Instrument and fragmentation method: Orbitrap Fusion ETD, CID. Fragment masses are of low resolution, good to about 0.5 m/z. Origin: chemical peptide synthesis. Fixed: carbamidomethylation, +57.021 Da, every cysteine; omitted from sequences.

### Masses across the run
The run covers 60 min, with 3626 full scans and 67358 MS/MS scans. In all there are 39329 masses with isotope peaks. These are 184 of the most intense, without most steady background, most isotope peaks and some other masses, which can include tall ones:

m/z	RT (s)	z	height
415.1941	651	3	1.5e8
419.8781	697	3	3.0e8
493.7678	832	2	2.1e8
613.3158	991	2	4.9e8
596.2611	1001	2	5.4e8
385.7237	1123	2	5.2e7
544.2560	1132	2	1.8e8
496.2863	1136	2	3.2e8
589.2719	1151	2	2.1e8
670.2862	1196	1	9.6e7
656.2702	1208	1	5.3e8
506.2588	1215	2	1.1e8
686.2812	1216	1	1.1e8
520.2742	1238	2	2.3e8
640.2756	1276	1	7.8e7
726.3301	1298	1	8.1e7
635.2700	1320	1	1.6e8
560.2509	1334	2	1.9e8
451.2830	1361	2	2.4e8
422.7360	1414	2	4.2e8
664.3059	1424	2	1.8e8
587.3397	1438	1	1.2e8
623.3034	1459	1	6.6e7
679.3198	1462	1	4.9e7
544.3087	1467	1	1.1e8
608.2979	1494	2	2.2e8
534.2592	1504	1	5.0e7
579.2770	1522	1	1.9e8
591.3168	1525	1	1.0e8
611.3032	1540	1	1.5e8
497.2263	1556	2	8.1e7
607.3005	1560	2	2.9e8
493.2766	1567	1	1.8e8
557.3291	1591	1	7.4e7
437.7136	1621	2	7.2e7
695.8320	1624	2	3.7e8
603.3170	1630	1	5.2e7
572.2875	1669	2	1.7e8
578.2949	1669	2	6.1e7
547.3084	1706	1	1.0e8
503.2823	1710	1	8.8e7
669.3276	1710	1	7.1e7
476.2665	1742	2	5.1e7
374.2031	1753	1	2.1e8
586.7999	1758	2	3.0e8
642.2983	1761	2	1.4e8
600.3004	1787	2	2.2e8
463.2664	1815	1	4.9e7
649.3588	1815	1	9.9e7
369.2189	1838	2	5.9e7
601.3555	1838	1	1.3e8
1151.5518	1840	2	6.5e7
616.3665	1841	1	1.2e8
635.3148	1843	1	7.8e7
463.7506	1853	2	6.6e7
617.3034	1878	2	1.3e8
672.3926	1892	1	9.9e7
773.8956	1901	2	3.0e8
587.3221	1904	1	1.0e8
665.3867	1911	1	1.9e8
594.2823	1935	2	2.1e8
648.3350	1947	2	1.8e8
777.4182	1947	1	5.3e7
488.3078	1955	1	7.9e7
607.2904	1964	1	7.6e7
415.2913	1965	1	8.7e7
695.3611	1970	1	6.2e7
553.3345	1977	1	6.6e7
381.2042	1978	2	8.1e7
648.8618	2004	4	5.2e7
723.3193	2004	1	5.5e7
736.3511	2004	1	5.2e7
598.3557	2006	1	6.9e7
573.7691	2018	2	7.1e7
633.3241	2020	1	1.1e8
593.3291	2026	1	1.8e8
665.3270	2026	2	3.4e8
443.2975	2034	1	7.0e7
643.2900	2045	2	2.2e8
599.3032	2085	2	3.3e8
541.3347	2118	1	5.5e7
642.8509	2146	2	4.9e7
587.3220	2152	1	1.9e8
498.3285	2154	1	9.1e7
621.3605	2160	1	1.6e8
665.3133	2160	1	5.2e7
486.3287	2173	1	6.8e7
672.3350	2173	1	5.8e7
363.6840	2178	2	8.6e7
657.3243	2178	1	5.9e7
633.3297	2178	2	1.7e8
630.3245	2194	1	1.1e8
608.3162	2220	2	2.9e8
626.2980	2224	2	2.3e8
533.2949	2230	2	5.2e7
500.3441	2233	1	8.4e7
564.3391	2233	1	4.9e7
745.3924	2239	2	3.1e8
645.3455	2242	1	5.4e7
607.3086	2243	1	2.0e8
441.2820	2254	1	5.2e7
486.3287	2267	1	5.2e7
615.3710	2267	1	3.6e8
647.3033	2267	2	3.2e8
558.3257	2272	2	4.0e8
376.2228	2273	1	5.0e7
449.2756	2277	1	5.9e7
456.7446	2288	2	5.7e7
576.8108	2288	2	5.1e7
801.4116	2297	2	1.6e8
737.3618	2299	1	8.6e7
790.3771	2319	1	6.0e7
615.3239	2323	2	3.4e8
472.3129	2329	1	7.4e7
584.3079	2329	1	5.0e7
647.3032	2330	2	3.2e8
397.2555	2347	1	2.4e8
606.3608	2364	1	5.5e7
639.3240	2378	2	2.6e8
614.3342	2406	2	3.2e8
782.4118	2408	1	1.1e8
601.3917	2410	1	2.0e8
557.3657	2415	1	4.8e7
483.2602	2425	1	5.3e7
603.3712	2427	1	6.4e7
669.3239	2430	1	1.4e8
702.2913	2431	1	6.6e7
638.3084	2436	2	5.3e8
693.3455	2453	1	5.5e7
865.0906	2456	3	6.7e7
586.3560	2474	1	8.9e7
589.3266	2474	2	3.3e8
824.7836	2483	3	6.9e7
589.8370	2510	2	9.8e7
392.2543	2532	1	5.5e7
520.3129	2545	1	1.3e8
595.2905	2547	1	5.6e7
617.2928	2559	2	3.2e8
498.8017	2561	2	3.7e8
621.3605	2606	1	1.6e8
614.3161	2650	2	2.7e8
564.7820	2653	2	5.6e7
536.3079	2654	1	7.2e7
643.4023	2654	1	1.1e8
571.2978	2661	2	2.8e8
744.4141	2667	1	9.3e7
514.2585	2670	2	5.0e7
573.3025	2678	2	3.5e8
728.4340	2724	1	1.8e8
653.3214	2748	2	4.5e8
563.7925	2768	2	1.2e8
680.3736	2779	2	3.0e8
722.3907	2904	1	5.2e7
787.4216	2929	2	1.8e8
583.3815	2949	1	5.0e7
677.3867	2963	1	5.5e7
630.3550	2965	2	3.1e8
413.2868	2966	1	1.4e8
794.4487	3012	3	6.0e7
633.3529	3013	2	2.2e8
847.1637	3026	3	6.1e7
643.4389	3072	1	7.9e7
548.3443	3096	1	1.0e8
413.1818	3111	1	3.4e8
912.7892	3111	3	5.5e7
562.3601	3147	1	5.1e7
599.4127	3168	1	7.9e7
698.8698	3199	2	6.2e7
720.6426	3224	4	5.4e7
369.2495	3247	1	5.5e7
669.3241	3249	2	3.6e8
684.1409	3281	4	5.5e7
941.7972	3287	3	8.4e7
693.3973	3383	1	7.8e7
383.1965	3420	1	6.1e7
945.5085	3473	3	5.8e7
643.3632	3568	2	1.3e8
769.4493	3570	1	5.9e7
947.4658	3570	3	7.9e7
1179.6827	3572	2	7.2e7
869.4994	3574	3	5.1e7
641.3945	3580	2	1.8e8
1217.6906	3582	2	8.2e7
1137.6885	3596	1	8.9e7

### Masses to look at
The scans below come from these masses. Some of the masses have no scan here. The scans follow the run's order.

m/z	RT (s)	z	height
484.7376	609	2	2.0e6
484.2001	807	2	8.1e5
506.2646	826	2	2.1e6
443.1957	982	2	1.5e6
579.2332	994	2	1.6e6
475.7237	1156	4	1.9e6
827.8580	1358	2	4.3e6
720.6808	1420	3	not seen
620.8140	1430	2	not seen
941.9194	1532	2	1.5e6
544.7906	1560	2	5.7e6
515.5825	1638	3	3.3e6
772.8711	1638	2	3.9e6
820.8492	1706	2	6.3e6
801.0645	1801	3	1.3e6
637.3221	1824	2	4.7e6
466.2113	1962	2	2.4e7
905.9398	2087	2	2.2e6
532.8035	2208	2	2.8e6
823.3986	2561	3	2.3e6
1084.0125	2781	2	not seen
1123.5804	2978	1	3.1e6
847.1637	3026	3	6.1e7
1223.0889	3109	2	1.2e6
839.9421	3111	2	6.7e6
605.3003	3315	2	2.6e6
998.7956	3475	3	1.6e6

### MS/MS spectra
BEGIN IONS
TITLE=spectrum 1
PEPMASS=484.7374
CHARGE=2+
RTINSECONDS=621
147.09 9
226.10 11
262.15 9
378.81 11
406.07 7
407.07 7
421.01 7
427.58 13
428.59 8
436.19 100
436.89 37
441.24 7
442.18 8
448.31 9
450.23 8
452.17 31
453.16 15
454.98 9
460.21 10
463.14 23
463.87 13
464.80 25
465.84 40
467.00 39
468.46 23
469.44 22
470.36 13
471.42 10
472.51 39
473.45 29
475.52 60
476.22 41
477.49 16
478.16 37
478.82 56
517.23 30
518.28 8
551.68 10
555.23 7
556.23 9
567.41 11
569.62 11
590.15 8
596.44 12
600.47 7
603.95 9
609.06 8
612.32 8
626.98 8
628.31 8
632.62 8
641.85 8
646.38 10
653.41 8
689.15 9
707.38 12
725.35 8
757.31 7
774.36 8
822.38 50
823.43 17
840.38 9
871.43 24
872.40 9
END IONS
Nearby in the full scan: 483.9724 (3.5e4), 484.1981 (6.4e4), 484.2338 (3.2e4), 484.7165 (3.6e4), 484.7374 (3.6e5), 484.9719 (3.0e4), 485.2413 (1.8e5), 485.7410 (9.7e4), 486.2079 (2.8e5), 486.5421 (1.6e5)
Match: PPQEPSADK, probability 99%
Assigned peaks: y8(2+) = 436.19, p-H2O(2+) = 475.52, b8 = 822.38, b4 = 452.17, y5 = 517.23, y8 = 871.43, b8 M+1 = 823.43, b7 = 707.38, y6 = 646.38, y2 = 262.15, y8 M+1 = 872.40, y1 = 147.09, y6-H2O = 628.31, y5 M+1 = 518.28, y7 = 774.36, y7-NH3 = 757.31

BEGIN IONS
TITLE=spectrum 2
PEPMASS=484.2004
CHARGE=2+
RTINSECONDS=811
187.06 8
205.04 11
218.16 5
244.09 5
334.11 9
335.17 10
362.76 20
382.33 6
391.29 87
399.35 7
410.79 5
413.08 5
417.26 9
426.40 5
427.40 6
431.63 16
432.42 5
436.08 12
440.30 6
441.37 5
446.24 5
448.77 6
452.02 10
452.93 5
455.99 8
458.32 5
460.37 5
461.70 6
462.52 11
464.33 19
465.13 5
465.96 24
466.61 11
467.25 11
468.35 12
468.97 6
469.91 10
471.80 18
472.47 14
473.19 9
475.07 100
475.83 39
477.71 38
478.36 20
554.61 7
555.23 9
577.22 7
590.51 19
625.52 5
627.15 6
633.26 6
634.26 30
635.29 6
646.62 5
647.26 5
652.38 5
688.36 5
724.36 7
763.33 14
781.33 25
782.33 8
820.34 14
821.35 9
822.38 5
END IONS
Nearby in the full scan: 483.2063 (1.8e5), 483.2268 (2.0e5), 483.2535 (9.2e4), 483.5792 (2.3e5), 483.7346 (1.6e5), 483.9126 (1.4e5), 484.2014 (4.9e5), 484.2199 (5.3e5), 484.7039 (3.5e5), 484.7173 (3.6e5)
Match: GEGPYECR, probability 99%
Assigned peaks: p-H2O(2+) = 475.07, y6(2+) = 391.29, y6 = 781.33, y5(2+) = 362.76, y3 = 464.33, y6-H2O = 763.33, y2 = 335.17, y6 M+1 = 782.33, y7(2+) = 455.99, b2 = 187.06, y5 = 724.36, y4 = 627.15, b6 = 633.26, y3-H2O = 446.24, b3 = 244.09

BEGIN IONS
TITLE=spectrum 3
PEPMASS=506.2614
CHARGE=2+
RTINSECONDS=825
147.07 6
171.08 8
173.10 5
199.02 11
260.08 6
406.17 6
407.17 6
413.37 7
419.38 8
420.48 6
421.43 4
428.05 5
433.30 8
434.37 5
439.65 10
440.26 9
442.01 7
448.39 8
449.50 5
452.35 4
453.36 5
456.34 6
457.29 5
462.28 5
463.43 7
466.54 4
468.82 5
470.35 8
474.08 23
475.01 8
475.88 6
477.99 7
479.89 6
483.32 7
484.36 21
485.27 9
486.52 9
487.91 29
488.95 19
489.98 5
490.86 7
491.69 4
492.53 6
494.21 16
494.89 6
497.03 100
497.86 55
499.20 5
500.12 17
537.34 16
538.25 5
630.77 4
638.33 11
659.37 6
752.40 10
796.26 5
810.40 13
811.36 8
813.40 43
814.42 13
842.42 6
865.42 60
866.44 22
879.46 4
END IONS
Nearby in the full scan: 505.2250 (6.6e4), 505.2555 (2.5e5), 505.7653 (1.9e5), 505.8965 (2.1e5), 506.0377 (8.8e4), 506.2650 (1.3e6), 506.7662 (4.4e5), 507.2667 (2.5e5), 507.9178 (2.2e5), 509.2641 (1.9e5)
Match: VVSAHGSNLQ, probability 90%
Assigned peaks: p-H2O(2+) = 497.03, b9 = 865.42, y8 = 813.40, b9 M+1 = 866.44, b5 = 494.21, y8 M+1 = 814.42, b2 = 199.02, b7 = 638.33, b8 = 752.40, a2 = 171.08, y2 = 260.08, y1 = 147.07, y8(2+) = 407.17

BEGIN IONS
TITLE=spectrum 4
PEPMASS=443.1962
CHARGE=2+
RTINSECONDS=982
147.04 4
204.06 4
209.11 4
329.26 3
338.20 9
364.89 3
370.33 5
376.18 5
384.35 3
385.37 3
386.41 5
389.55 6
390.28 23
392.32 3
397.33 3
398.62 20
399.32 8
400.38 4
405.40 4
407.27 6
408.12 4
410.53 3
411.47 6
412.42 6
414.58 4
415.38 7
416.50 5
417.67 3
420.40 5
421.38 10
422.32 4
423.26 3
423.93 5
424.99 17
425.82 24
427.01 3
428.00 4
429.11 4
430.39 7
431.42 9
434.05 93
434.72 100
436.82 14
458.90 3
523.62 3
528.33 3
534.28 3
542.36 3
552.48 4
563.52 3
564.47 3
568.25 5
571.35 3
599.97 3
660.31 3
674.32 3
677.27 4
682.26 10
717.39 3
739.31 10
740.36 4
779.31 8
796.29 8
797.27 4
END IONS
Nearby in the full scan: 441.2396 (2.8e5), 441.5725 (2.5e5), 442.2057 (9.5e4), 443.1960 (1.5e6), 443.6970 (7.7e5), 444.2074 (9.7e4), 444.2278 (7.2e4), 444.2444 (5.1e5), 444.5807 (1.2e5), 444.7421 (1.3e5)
Match: AHPDFNGGA, probability 99%
Assigned peaks: p-H2O(2+) = 434.05, b8(2+) or y8-H2O(2+) = 398.62, b6 = 682.26, b4 = 421.38, b7 = 739.31, b8 = 796.29, b8-NH3 = 779.31, b5 = 568.25, b2 = 209.11, y2 = 147.04, b7 M+1 = 740.36, y3 = 204.06, b4 M+1 = 422.32, y7 = 677.27

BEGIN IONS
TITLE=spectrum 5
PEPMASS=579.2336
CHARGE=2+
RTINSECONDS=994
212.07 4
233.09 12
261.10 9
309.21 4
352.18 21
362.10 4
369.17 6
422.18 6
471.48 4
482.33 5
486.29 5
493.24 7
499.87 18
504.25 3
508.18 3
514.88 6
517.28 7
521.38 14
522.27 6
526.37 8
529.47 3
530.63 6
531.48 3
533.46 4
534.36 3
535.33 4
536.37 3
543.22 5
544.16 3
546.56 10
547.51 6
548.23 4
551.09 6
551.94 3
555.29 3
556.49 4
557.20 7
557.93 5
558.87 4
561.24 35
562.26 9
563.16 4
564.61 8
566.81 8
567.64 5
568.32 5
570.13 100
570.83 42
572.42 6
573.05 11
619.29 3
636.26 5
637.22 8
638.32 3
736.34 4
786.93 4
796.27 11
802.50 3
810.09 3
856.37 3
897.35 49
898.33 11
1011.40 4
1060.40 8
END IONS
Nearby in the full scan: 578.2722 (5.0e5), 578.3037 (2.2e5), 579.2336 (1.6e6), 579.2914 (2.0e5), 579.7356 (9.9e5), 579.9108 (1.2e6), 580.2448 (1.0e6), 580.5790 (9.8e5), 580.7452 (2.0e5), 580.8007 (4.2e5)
Match: PYTCDVCDK, probability 99%
Assigned peaks: p-H2O(2+) = 570.13, y7 = 897.35, y4 = 521.38, a2 = 233.09, y6 = 796.27, y7 M+1 = 898.33, b2 = 261.10, b5 = 637.22, y8 = 1060.40, y3 = 422.18, y5 = 636.26, b8 = 1011.40, b3 = 362.10, b6 = 736.34, b5 M+1 = 638.32

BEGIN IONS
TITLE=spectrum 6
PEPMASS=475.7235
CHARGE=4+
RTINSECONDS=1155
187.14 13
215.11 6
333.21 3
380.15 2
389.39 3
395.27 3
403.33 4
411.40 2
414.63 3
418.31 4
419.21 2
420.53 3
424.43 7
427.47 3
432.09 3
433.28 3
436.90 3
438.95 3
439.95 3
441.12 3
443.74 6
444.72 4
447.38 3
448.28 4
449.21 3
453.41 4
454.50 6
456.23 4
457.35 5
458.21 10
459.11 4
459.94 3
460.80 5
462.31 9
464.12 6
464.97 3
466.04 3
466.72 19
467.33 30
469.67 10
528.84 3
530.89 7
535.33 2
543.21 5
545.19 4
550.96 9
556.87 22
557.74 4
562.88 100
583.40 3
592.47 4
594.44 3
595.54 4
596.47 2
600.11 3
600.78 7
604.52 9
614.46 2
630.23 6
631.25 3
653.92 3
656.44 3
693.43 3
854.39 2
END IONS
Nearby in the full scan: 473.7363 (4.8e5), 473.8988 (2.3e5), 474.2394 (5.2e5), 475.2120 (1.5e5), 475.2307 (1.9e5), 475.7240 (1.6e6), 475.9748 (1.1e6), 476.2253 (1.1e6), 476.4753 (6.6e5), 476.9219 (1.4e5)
Match: TIGHGQVFTQNSSYSHH, probability 99%
Assigned peaks: y15(3+) = 562.88, a2 = 187.14, b9-H2O(2+) = 462.31, y10(2+) = 604.52, y5 = 630.23, b2 = 215.11, y4 = 543.21, y5 M+1 = 631.25, b7 = 693.43, y3 = 380.15

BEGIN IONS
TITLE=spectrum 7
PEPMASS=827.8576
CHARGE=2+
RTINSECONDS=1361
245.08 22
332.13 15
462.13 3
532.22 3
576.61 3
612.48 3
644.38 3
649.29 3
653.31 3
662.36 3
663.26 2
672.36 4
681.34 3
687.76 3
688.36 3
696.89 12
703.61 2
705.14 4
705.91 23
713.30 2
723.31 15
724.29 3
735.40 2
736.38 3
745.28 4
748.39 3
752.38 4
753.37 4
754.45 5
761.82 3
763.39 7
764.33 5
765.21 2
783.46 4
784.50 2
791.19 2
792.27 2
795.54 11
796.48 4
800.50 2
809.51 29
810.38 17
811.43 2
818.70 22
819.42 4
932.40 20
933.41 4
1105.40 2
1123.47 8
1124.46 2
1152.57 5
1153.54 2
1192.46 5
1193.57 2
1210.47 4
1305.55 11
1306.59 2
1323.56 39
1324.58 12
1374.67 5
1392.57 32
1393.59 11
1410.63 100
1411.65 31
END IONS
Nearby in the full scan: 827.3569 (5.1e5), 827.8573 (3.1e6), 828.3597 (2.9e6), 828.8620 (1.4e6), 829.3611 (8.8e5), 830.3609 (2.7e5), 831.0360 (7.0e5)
Match: EEHPTEPSSESLSPE, probability 99%
Assigned peaks: b13 = 1410.63, b12 = 1323.56, b13-H2O = 1392.57, b13 M+1 = 1411.65, b13(2+) = 705.91, y2 = 245.08, p-H2O(2+) = 818.70, y9 = 932.40, b6 = 723.31, y3 = 332.13, b13-H2O(2+) = 696.89, b12 M+1 = 1324.58, b12-H2O = 1305.55, b13-H2O M+1 = 1393.59, b10 = 1123.47, y14(2+) = 763.39, b11-H2O = 1192.46, y9 M+1 = 933.41, b11 = 1210.47, b6 M+1 = 724.29, y5 = 532.22, y7 = 748.39, b12-H2O M+1 = 1306.59, b10 M+1 = 1124.46, b11-H2O M+1 = 1193.57, b10-H2O = 1105.40

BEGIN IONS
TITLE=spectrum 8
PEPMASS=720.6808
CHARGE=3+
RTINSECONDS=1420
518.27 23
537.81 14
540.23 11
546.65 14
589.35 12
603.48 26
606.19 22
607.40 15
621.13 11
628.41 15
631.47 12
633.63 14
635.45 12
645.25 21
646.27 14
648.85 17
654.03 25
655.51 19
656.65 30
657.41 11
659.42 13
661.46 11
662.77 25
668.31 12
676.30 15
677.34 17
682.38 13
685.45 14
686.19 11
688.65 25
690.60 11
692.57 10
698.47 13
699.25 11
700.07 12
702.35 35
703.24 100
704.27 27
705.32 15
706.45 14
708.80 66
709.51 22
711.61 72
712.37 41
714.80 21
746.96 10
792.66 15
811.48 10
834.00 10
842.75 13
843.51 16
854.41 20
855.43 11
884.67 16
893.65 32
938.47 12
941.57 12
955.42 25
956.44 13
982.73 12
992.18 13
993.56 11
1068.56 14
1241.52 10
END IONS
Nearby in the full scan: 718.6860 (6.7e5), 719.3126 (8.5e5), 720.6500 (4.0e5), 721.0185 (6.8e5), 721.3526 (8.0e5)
Match: SSSLTTHQIIHTGEKPYTC, probability 90%
Assigned peaks: y15(2+) = 893.65, y10(2+) or b11(2+) = 603.48, y8 or b9 = 955.42, b12(2+) = 654.03, y7 = 854.41, y13(2+) = 792.66, b10 = 1068.56, b13(2+) = 682.38, y5 = 668.31, y4 = 540.23, y17(2+) = 993.56, y7 M+1 = 855.43, b14(2+) = 746.96

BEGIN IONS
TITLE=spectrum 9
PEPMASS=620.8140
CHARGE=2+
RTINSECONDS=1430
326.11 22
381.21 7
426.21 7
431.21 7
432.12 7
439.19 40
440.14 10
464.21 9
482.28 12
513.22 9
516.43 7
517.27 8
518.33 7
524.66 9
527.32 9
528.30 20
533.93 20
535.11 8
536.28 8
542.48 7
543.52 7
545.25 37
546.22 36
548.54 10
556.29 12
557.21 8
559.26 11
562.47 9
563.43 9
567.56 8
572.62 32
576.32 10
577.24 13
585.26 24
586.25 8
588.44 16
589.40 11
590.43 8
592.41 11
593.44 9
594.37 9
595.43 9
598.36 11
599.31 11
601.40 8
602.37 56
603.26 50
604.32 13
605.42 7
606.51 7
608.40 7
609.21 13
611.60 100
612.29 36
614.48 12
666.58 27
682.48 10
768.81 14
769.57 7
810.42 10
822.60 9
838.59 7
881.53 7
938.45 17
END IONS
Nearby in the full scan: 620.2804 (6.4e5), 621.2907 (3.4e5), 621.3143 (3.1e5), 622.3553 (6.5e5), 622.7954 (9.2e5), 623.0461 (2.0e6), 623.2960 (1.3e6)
Match: SSQGAQSLTFSK, probability 99%
Assigned peaks: p-H2O(2+) = 611.60, y10(2+) = 533.93, y9 = 938.45, y5-H2O or y11(2+) = 577.24, y4 = 482.28, b6 = 559.26, y7 = 810.42, y6 = 682.48, y5 = 595.43, y4-H2O = 464.21, b5 = 431.21, y3 = 381.21, y8 = 881.53

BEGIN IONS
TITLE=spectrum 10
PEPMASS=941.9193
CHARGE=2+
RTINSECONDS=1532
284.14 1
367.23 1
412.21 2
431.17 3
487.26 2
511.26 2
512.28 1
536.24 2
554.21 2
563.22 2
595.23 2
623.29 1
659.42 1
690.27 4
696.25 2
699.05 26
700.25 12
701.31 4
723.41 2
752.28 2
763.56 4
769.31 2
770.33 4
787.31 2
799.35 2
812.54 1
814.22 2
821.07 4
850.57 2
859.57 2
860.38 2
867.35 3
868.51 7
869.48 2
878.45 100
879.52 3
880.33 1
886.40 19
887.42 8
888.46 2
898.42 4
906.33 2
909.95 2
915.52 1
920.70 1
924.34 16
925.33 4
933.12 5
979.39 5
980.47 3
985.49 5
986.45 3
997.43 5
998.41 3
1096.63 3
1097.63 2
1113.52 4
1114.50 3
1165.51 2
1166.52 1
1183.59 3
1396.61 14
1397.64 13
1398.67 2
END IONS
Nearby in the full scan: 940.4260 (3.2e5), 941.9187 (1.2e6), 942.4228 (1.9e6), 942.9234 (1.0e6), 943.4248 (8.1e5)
Match: ELDEPGEQVSVHTGEQE, probability 99%
Assigned peaks: y13(2+) = 699.05, y8 = 886.40, y13 = 1396.61, y13 M+1 = 1397.64, y6 = 700.25, y8 M+1 = 887.42, b9 = 997.43, p-H2O(2+) = 933.12, y9 = 985.49, b9-H2O = 979.39, b8 = 898.42, y15(2+) = 821.07, b7 = 770.33, y14(2+) = 763.56, y10 = 1113.52, y6 M+1 = 701.31, b9 M+1 = 998.41, y9 M+1 = 986.45, y10 M+1 = 1114.50, b11 = 1183.59, y10-NH3 = 1096.63, y5 = 563.22, b7-H2O = 752.28, y7 = 799.35, y10-NH3 M+1 = 1097.63

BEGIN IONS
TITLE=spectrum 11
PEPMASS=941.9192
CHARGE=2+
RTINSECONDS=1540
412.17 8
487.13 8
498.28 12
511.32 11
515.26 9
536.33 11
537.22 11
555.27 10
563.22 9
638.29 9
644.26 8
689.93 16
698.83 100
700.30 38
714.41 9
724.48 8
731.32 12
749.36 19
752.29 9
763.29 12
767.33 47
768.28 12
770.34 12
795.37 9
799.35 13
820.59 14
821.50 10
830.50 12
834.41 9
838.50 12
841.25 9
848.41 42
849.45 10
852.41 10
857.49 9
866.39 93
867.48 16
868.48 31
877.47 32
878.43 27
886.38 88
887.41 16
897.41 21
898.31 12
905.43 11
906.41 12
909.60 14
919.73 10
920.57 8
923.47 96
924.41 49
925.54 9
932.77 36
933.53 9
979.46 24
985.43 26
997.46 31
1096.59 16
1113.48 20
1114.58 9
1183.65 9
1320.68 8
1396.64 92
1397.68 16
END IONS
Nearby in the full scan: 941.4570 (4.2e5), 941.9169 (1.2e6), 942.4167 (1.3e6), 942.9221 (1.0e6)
The same precursor as scan 10 and at about the same time. The peaks in common include that scan's y6, y7, y8, y9, y10, y13, y13(2+) and y14(2+).
Match: ELDEPGEQVSVHTGEQE, probability 99%
Assigned peaks: y13(2+) = 698.83, y13 = 1396.64, y8 = 886.38, y6 = 700.30, p-H2O(2+) = 932.77, y16(2+) = 877.47, b9 = 997.46, b16(2+) or y16-H2O(2+) = 868.48, y9 = 985.43, b9-H2O = 979.46, y10 = 1113.48, y13 M+1 = 1397.68, y8 M+1 = 887.41, y7 = 799.35, b7 = 770.34, y14(2+) = 763.29, b11 = 1183.65, y10 M+1 = 1114.58, b7-H2O = 752.29, y5 = 563.22, b12 = 1320.68, b4 = 487.13

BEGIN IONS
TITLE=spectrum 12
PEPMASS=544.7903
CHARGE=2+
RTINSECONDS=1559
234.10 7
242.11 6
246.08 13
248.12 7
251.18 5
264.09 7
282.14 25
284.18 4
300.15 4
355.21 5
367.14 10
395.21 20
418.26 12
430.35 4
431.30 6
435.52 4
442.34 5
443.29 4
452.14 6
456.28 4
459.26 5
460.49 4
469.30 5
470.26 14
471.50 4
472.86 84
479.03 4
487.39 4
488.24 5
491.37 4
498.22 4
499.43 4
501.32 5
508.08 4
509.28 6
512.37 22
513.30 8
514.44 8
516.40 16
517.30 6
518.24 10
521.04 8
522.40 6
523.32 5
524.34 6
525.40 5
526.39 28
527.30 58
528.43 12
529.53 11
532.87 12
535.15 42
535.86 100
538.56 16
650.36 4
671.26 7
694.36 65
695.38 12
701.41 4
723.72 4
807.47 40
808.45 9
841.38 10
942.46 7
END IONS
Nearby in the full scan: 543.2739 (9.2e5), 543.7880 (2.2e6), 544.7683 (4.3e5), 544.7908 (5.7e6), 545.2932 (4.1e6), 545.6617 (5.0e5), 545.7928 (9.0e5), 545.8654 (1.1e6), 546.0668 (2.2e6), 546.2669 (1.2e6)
Match: GSHIFEGITK, probability 99%
Assigned peaks: p-H2O(2+) = 535.86, y8(2+) = 472.86, y6 = 694.36, y7 = 807.47, b3 = 282.14, b4 = 395.21, y9(2+) = 516.40, y4 = 418.26, y6 M+1 = 695.38, b8 = 841.38, a4 = 367.14, y7 M+1 = 808.45, b3-H2O = 264.09, y2 = 248.12, b9 = 942.46, b6 = 671.26, b5-H2O = 524.34

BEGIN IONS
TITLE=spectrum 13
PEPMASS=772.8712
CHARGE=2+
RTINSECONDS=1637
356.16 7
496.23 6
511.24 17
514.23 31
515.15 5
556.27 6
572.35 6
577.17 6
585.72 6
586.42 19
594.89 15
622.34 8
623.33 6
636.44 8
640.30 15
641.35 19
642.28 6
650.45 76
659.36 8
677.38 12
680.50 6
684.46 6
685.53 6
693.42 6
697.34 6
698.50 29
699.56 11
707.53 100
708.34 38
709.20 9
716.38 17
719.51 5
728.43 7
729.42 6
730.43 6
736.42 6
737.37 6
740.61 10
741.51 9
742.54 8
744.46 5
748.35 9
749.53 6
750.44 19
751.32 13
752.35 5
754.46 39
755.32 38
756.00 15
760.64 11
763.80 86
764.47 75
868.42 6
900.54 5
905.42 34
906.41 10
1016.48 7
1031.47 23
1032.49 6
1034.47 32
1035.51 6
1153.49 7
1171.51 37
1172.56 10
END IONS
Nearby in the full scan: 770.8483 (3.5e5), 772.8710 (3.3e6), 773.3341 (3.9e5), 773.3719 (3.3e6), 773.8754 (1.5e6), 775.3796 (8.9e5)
Match: ERLDYVEEHQNL, probability 99%
Assigned peaks: b11(2+) = 707.53, p-H2O(2+) = 763.80, b10(2+) = 650.45, b9 = 1171.51, b7 = 905.42, b8 = 1034.47, b4 = 514.23, y8 = 1031.47, b9(2+) = 586.42, y4 = 511.24, y5 = 640.30, b5 = 677.38, b7 M+1 = 906.41, b9 M+1 = 1172.56, a6 = 748.35, b5-H2O = 659.36, y5-H2O = 622.34, y3-H2O = 356.16, b8-H2O = 1016.48, b9-H2O = 1153.49, b8 M+1 = 1035.51, y8 M+1 = 1032.49, b4-H2O = 496.23, y7 = 868.42, b4 M+1 = 515.15

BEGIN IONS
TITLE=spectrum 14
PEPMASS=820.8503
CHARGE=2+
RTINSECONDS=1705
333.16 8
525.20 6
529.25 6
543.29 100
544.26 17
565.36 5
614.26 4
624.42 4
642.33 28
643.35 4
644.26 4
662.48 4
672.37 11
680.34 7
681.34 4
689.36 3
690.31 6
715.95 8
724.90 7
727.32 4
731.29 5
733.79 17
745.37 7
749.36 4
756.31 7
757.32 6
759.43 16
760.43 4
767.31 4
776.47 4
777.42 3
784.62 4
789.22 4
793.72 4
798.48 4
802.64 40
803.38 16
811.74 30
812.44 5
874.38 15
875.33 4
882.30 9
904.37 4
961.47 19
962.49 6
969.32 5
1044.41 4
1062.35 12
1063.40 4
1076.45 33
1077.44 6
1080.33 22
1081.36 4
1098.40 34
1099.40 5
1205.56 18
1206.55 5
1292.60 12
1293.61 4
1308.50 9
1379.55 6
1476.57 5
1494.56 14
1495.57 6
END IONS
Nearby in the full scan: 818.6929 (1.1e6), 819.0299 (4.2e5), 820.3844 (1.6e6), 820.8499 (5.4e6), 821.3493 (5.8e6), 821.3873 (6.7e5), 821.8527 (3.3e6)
Match: SSSSSEDSDSEPLWK, probability 99%
Assigned peaks: y4 = 543.29, b11 = 1098.40, y9 = 1076.45, p-H2O(2+) = 811.74, b11-H2O = 1080.33, y8 = 961.47, y10 = 1205.56, y13(2+) = 733.79, y4 M+1 = 544.26, y6 = 759.43, y7 = 874.38, b14 = 1494.56, y11 = 1292.60, y5 = 672.37, b13 = 1308.50, b9 = 882.30, y2 = 333.16, b7 = 680.34, y9 M+1 = 1077.44, y12 = 1379.55, y8 M+1 = 962.49, y12(2+) = 690.31, b14 M+1 = 1495.57, b11 M+1 = 1099.40, b10 = 969.32, b14-H2O = 1476.57, y10 M+1 = 1206.55, y6 M+1 = 760.43, b8 = 767.31, b8-H2O = 749.36, b7 M+1 = 681.34, y7 M+1 = 875.33, y11 M+1 = 1293.61, b11-H2O M+1 = 1081.36

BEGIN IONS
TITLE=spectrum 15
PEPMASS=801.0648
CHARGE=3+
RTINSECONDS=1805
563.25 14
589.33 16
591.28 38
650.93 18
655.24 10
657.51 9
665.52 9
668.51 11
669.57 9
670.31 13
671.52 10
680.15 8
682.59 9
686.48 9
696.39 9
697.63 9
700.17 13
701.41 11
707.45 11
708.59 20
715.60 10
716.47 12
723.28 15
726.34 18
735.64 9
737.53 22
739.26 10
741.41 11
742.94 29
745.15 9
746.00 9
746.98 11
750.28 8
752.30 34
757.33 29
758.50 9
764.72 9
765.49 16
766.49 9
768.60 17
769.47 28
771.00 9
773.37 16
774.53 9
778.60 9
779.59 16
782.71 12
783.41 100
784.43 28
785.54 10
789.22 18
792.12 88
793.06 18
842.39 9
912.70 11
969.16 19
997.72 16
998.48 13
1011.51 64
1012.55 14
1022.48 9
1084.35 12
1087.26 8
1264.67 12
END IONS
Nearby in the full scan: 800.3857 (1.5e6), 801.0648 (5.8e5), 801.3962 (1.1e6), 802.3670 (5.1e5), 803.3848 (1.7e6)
Match: SFSQKGSLISHQLVHTGEGPYE, probability 70%; none of these, probability 30%
Assigned peaks: y7 = 752.30, b18(2+) = 969.16, b12(2+) = 650.93, b19(2+) = 997.72, b13(2+) = 707.45, y17(2+) = 912.70

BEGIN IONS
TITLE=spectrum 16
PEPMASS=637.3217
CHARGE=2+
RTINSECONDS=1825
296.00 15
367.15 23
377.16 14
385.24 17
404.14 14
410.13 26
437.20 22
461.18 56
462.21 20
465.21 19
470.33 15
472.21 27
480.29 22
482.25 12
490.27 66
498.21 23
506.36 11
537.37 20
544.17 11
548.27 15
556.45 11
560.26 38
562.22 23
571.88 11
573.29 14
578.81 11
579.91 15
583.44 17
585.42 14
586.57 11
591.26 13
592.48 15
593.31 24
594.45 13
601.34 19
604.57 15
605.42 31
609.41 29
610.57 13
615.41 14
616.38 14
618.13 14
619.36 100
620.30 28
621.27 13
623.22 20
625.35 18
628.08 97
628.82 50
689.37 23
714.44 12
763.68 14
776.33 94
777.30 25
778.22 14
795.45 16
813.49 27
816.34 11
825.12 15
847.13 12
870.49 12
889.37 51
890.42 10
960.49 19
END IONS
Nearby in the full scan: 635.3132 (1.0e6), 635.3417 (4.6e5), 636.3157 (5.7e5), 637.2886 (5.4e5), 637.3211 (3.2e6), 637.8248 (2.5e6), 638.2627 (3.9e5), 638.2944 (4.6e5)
Match: EALALSEVGNDR, probability 99%
Assigned peaks: p-H2O(2+) = 628.08, y7 = 776.33, y4 = 461.18, y8 = 889.37, y5 = 560.26, b8 = 813.49, y7 M+1 = 777.30, b4-H2O = 367.15, y6 = 689.37, b5 = 498.21, b5-H2O = 480.29, y4 M+1 = 462.21, y10(2+) = 537.37, y9 = 960.49, b4 = 385.24, b8-H2O = 795.45, y3 = 404.14, b7 = 714.44, b9 = 870.49, y8 M+1 = 890.42

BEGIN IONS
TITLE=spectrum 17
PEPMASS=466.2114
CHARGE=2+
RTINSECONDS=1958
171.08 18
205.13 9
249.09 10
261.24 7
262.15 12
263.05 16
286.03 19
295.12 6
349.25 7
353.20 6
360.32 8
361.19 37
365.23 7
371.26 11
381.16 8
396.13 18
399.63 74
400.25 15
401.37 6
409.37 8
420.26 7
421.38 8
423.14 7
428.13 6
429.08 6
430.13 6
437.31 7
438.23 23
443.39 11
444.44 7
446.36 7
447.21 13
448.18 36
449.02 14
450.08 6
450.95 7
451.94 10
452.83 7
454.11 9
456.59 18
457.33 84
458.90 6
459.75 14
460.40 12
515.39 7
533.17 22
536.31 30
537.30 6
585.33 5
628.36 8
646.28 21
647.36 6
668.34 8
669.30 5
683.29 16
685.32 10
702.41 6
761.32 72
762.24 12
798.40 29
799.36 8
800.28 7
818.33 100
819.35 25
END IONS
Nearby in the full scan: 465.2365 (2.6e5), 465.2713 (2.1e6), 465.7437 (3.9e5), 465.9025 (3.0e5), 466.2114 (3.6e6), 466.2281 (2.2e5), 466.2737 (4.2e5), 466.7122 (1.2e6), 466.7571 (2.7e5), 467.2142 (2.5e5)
Match: LGDIHFDD, probability 99%
Assigned peaks: y7 = 818.33, p-H2O(2+) = 457.33, b7(2+) = 399.63, y6 = 761.32, b5 = 536.31, b7 = 798.40, y7 M+1 = 819.35, y4 = 533.17, y5 = 646.28, b3 = 286.03, b2 = 171.08, y3 = 396.13, b6 = 683.29, y6 M+1 = 762.24, a4 = 371.26, y2 = 249.09, b4-H2O or y6(2+) = 381.16, b7 M+1 = 799.36, y5-H2O = 628.36, y5 M+1 = 647.36, b5 M+1 = 537.30

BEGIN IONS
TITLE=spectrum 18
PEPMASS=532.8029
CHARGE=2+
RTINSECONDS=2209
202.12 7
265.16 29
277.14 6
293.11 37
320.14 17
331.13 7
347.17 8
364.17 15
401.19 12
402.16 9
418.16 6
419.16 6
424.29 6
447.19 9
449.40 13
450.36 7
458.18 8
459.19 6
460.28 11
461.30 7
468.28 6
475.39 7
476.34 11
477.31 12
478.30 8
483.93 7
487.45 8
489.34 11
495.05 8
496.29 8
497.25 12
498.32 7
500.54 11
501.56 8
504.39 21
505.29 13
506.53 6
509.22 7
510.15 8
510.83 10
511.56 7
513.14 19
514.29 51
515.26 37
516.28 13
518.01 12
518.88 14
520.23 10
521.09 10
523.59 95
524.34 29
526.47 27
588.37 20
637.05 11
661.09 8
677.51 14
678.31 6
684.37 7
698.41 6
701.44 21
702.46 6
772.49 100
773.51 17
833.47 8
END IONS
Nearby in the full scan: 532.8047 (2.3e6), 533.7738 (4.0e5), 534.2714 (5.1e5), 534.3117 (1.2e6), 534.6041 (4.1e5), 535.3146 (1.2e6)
Match: YEAIQLSLK, probability 98%
Assigned peaks: y7 = 772.49, p-H2O(2+) = 523.59, b2 = 293.11, a2 = 265.16, y6 = 701.44, y5 = 588.37, y7 M+1 = 773.51, b3 = 364.17, b4 = 477.31, y4 = 460.28, y3 = 347.17, y6-NH3 = 684.37, y6 M+1 = 702.46

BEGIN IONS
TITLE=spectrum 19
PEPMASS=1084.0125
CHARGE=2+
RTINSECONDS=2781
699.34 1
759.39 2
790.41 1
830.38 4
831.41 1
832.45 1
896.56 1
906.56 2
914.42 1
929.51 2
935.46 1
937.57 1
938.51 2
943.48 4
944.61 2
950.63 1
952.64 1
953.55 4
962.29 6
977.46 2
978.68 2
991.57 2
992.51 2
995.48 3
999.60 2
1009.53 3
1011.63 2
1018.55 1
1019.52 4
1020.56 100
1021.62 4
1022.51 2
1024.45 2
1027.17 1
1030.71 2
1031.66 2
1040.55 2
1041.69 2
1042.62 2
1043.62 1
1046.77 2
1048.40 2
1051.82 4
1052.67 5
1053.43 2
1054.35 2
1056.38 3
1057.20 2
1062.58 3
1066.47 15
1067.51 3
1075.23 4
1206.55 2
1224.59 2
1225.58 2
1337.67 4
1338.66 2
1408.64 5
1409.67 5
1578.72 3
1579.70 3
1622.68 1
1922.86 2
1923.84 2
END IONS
Match: DPGNHSSVTESILAGLSEQPE, probability 90%
Assigned peaks: b14 = 1408.64, b14 M+1 = 1409.67, b13 = 1337.67, y8 = 830.38, y9 = 943.48, b16 M+1 = 1579.70, b16 = 1578.72, b13 M+1 = 1338.66, y9 M+1 = 944.61, b12 = 1224.59, b19 = 1922.86, b12 M+1 = 1225.58, b19 M+1 = 1923.84, b10 = 1024.45, y8 M+1 = 831.41

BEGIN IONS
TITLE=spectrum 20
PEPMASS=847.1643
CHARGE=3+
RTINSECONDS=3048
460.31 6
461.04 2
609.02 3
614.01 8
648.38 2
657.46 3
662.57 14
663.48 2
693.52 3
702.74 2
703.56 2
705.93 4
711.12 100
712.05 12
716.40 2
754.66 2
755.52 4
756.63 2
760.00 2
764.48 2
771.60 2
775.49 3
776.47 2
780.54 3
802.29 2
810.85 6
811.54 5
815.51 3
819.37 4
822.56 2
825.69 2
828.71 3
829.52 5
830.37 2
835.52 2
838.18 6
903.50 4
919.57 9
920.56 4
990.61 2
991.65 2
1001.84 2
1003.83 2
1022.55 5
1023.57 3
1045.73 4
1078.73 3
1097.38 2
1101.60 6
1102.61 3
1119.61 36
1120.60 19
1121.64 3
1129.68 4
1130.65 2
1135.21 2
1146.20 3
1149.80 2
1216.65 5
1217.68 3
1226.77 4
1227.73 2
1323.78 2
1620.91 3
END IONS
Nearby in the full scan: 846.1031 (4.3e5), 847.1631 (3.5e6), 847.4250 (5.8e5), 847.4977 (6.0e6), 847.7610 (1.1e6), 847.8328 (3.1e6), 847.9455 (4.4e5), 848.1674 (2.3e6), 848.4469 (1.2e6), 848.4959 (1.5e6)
Match: ILIHGLQGASEPPPPLPPLAGVLPR, probability 90%
Assigned peaks: y14(2+) = 711.12, b11 = 1119.61, b11 M+1 = 1120.60, y13(2+) = 662.57, y9 = 919.57, y12(2+) = 614.01, b11-H2O = 1101.60, b12 = 1216.65, y12 = 1226.77, y11 = 1129.68, b9 = 903.50, y9 M+1 = 920.56, b14(2+) = 705.93, b8-NH3 = 815.51, b12 M+1 = 1217.68, b12(2+) = 609.02, b16 = 1620.91, b13(2+) = 657.46, y12 M+1 = 1227.73, y11 M+1 = 1130.65, b13-H2O(2+) = 648.38, y13 = 1323.78, b10 = 990.61

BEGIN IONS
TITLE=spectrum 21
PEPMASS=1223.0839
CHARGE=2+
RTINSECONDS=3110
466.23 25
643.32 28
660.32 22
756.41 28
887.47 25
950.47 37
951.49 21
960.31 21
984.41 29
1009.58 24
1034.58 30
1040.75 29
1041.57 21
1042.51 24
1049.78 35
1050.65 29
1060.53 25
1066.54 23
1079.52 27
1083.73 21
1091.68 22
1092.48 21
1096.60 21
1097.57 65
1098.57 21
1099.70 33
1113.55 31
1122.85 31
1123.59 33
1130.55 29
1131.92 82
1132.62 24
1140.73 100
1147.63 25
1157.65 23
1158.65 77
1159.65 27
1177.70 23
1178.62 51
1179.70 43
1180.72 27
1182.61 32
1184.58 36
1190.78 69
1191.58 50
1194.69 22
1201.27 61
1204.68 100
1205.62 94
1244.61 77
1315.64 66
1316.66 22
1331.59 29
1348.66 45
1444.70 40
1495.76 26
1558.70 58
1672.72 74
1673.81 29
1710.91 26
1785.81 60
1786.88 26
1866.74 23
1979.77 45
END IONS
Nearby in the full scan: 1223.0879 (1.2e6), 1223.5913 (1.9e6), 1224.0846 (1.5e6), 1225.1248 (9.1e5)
Match: MMVANILNNEAFM[+15.9949]NQEITKAF, probability 99%
Assigned peaks: b20(2+) = 1140.73, y10 = 1244.61, y14 = 1672.72, y11 = 1315.64, y9 = 1097.57, y15 = 1785.81, y13 = 1558.70, b17 = 1979.77, b12 = 1348.66, y12 = 1444.70, y8 = 950.47, y14 M+1 = 1673.81, b12-NH3 = 1331.59, b9-NH3 = 984.41, b10 = 1130.55, b6-NH3 = 643.32, b7-NH3 = 756.41, y9-H2O = 1079.52, b13 = 1495.76, y15 M+1 = 1786.88, b8 = 887.47, y4 = 466.23, y18(2+) = 1042.51, b16 = 1866.74, y20(2+) = 1157.65, y11 M+1 = 1316.66, b6 = 660.32, y9 M+1 = 1098.57, y8 M+1 = 951.49

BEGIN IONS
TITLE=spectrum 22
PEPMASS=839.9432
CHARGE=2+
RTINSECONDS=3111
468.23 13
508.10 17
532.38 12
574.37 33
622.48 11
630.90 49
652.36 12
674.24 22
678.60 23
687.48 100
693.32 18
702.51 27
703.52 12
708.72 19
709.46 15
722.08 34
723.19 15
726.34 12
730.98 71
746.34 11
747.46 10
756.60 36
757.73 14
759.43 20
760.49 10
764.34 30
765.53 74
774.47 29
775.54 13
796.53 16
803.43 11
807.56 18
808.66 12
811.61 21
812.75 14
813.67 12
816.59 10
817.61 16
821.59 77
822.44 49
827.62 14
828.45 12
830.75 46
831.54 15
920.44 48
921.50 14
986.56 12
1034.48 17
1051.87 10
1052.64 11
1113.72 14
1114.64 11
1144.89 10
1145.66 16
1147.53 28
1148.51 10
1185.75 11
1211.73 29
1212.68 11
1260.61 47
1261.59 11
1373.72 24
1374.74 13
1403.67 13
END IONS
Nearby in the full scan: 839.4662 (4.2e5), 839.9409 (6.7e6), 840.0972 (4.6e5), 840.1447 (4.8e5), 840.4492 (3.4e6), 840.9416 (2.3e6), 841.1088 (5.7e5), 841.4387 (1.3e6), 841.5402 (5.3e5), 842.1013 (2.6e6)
Match: NHSEPQAGVNLLLSSL, probability 99%
Assigned peaks: b13(2+) = 687.48, b14(2+) = 730.98, b12(2+) = 630.90, b9 = 920.44, b12 = 1260.61, p-H2O(2+) = 830.75, b11(2+) = 574.37, b7 = 764.34, y12 = 1211.73, b11 = 1147.53, b13 = 1373.72, y7 = 759.43, b6 = 693.32, b10 = 1034.48, b9 M+1 = 921.50, b13 M+1 = 1374.74, b4 = 468.23, y10 = 986.56, y5 = 532.38, y12 M+1 = 1212.68, b12 M+1 = 1261.59, y11 = 1114.64, b8-H2O = 803.43, b7-H2O = 746.34, y7 M+1 = 760.49, b11 M+1 = 1148.51

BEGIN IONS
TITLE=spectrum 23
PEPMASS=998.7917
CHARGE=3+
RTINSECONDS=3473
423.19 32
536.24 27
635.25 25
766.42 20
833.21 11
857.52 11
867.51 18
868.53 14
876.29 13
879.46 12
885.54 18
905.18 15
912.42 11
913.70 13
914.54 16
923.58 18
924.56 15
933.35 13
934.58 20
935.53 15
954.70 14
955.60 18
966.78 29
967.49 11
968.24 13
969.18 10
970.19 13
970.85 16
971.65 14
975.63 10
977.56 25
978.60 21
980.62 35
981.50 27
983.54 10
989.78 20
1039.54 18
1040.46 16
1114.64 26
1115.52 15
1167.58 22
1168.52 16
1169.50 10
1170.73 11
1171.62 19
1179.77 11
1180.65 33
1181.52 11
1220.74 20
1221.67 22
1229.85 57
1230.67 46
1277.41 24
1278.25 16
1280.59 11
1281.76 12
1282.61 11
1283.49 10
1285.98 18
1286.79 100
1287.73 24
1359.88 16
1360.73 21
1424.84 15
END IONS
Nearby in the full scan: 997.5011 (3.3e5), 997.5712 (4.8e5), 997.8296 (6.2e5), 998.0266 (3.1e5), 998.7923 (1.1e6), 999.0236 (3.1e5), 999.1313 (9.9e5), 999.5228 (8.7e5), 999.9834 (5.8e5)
Match: SEGAHSYEFFQTSELLQ[+0.9840]CLMVLM[+15.9949]EK, probability 45%; SEGAHSYEFFQTSELLQCLMVLM[+15.9949]EK isolated at M+1, probability 35%; SEGAHSYEFFQ[+0.9840]TSELLQCLMVLM[+15.9949]EK, probability 10%
Assigned peaks under the best match: b22(2+) = 1286.79, b21(2+) = 1229.85, b20(2+) = 1180.65, y3 = 423.19, y4 = 536.24, y5 = 635.25, y6 = 766.42, b20-H2O(2+) = 1171.62, y8 = 1039.54, y9 = 1168.52, b24(2+) = 1424.84, y10 = 1281.76, y7 = 879.46, b15(2+) = 857.52, y10 M+1 = 1282.61, y9 M+1 = 1169.50

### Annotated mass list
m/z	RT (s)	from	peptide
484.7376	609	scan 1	PPQEPSADK
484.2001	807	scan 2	GEGPYECR
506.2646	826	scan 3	VVSAHGSNLQ
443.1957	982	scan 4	AHPDFNGGA
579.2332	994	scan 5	PYTCDVCDK
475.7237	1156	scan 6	TIGHGQVFTQNSSYSHH
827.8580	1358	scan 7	EEHPTEPSSESLSPE
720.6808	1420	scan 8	SSSLTTHQIIHTGEKPYTC
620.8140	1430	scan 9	SSQGAQSLTFSK
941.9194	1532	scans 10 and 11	ELDEPGEQVSVHTGEQE
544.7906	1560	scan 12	GSHIFEGITK
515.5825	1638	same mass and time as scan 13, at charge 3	ERLDYVEEHQNL
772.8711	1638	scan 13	ERLDYVEEHQNL
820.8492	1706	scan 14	SSSSSEDSDSEPLWK
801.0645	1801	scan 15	SFSQKGSLISHQLVHTGEGPYE (uncertain)
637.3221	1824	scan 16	EALALSEVGNDR
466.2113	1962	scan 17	LGDIHFDD
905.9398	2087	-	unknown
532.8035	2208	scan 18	YEAIQLSLK
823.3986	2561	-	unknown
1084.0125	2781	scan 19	DPGNHSSVTESILAGLSEQPE
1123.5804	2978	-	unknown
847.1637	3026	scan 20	ILIHGLQGASEPPPPLPPLAGVLPR
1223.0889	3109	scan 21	MMVANILNNEAFM[+15.9949]NQEITKAF
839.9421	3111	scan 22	NHSEPQAGVNLLLSSL
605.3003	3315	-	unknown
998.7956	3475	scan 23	SEGAHSYEFFQTSELLQ[+0.9840]CLMVLM[+15.9949]EK (modification uncertain)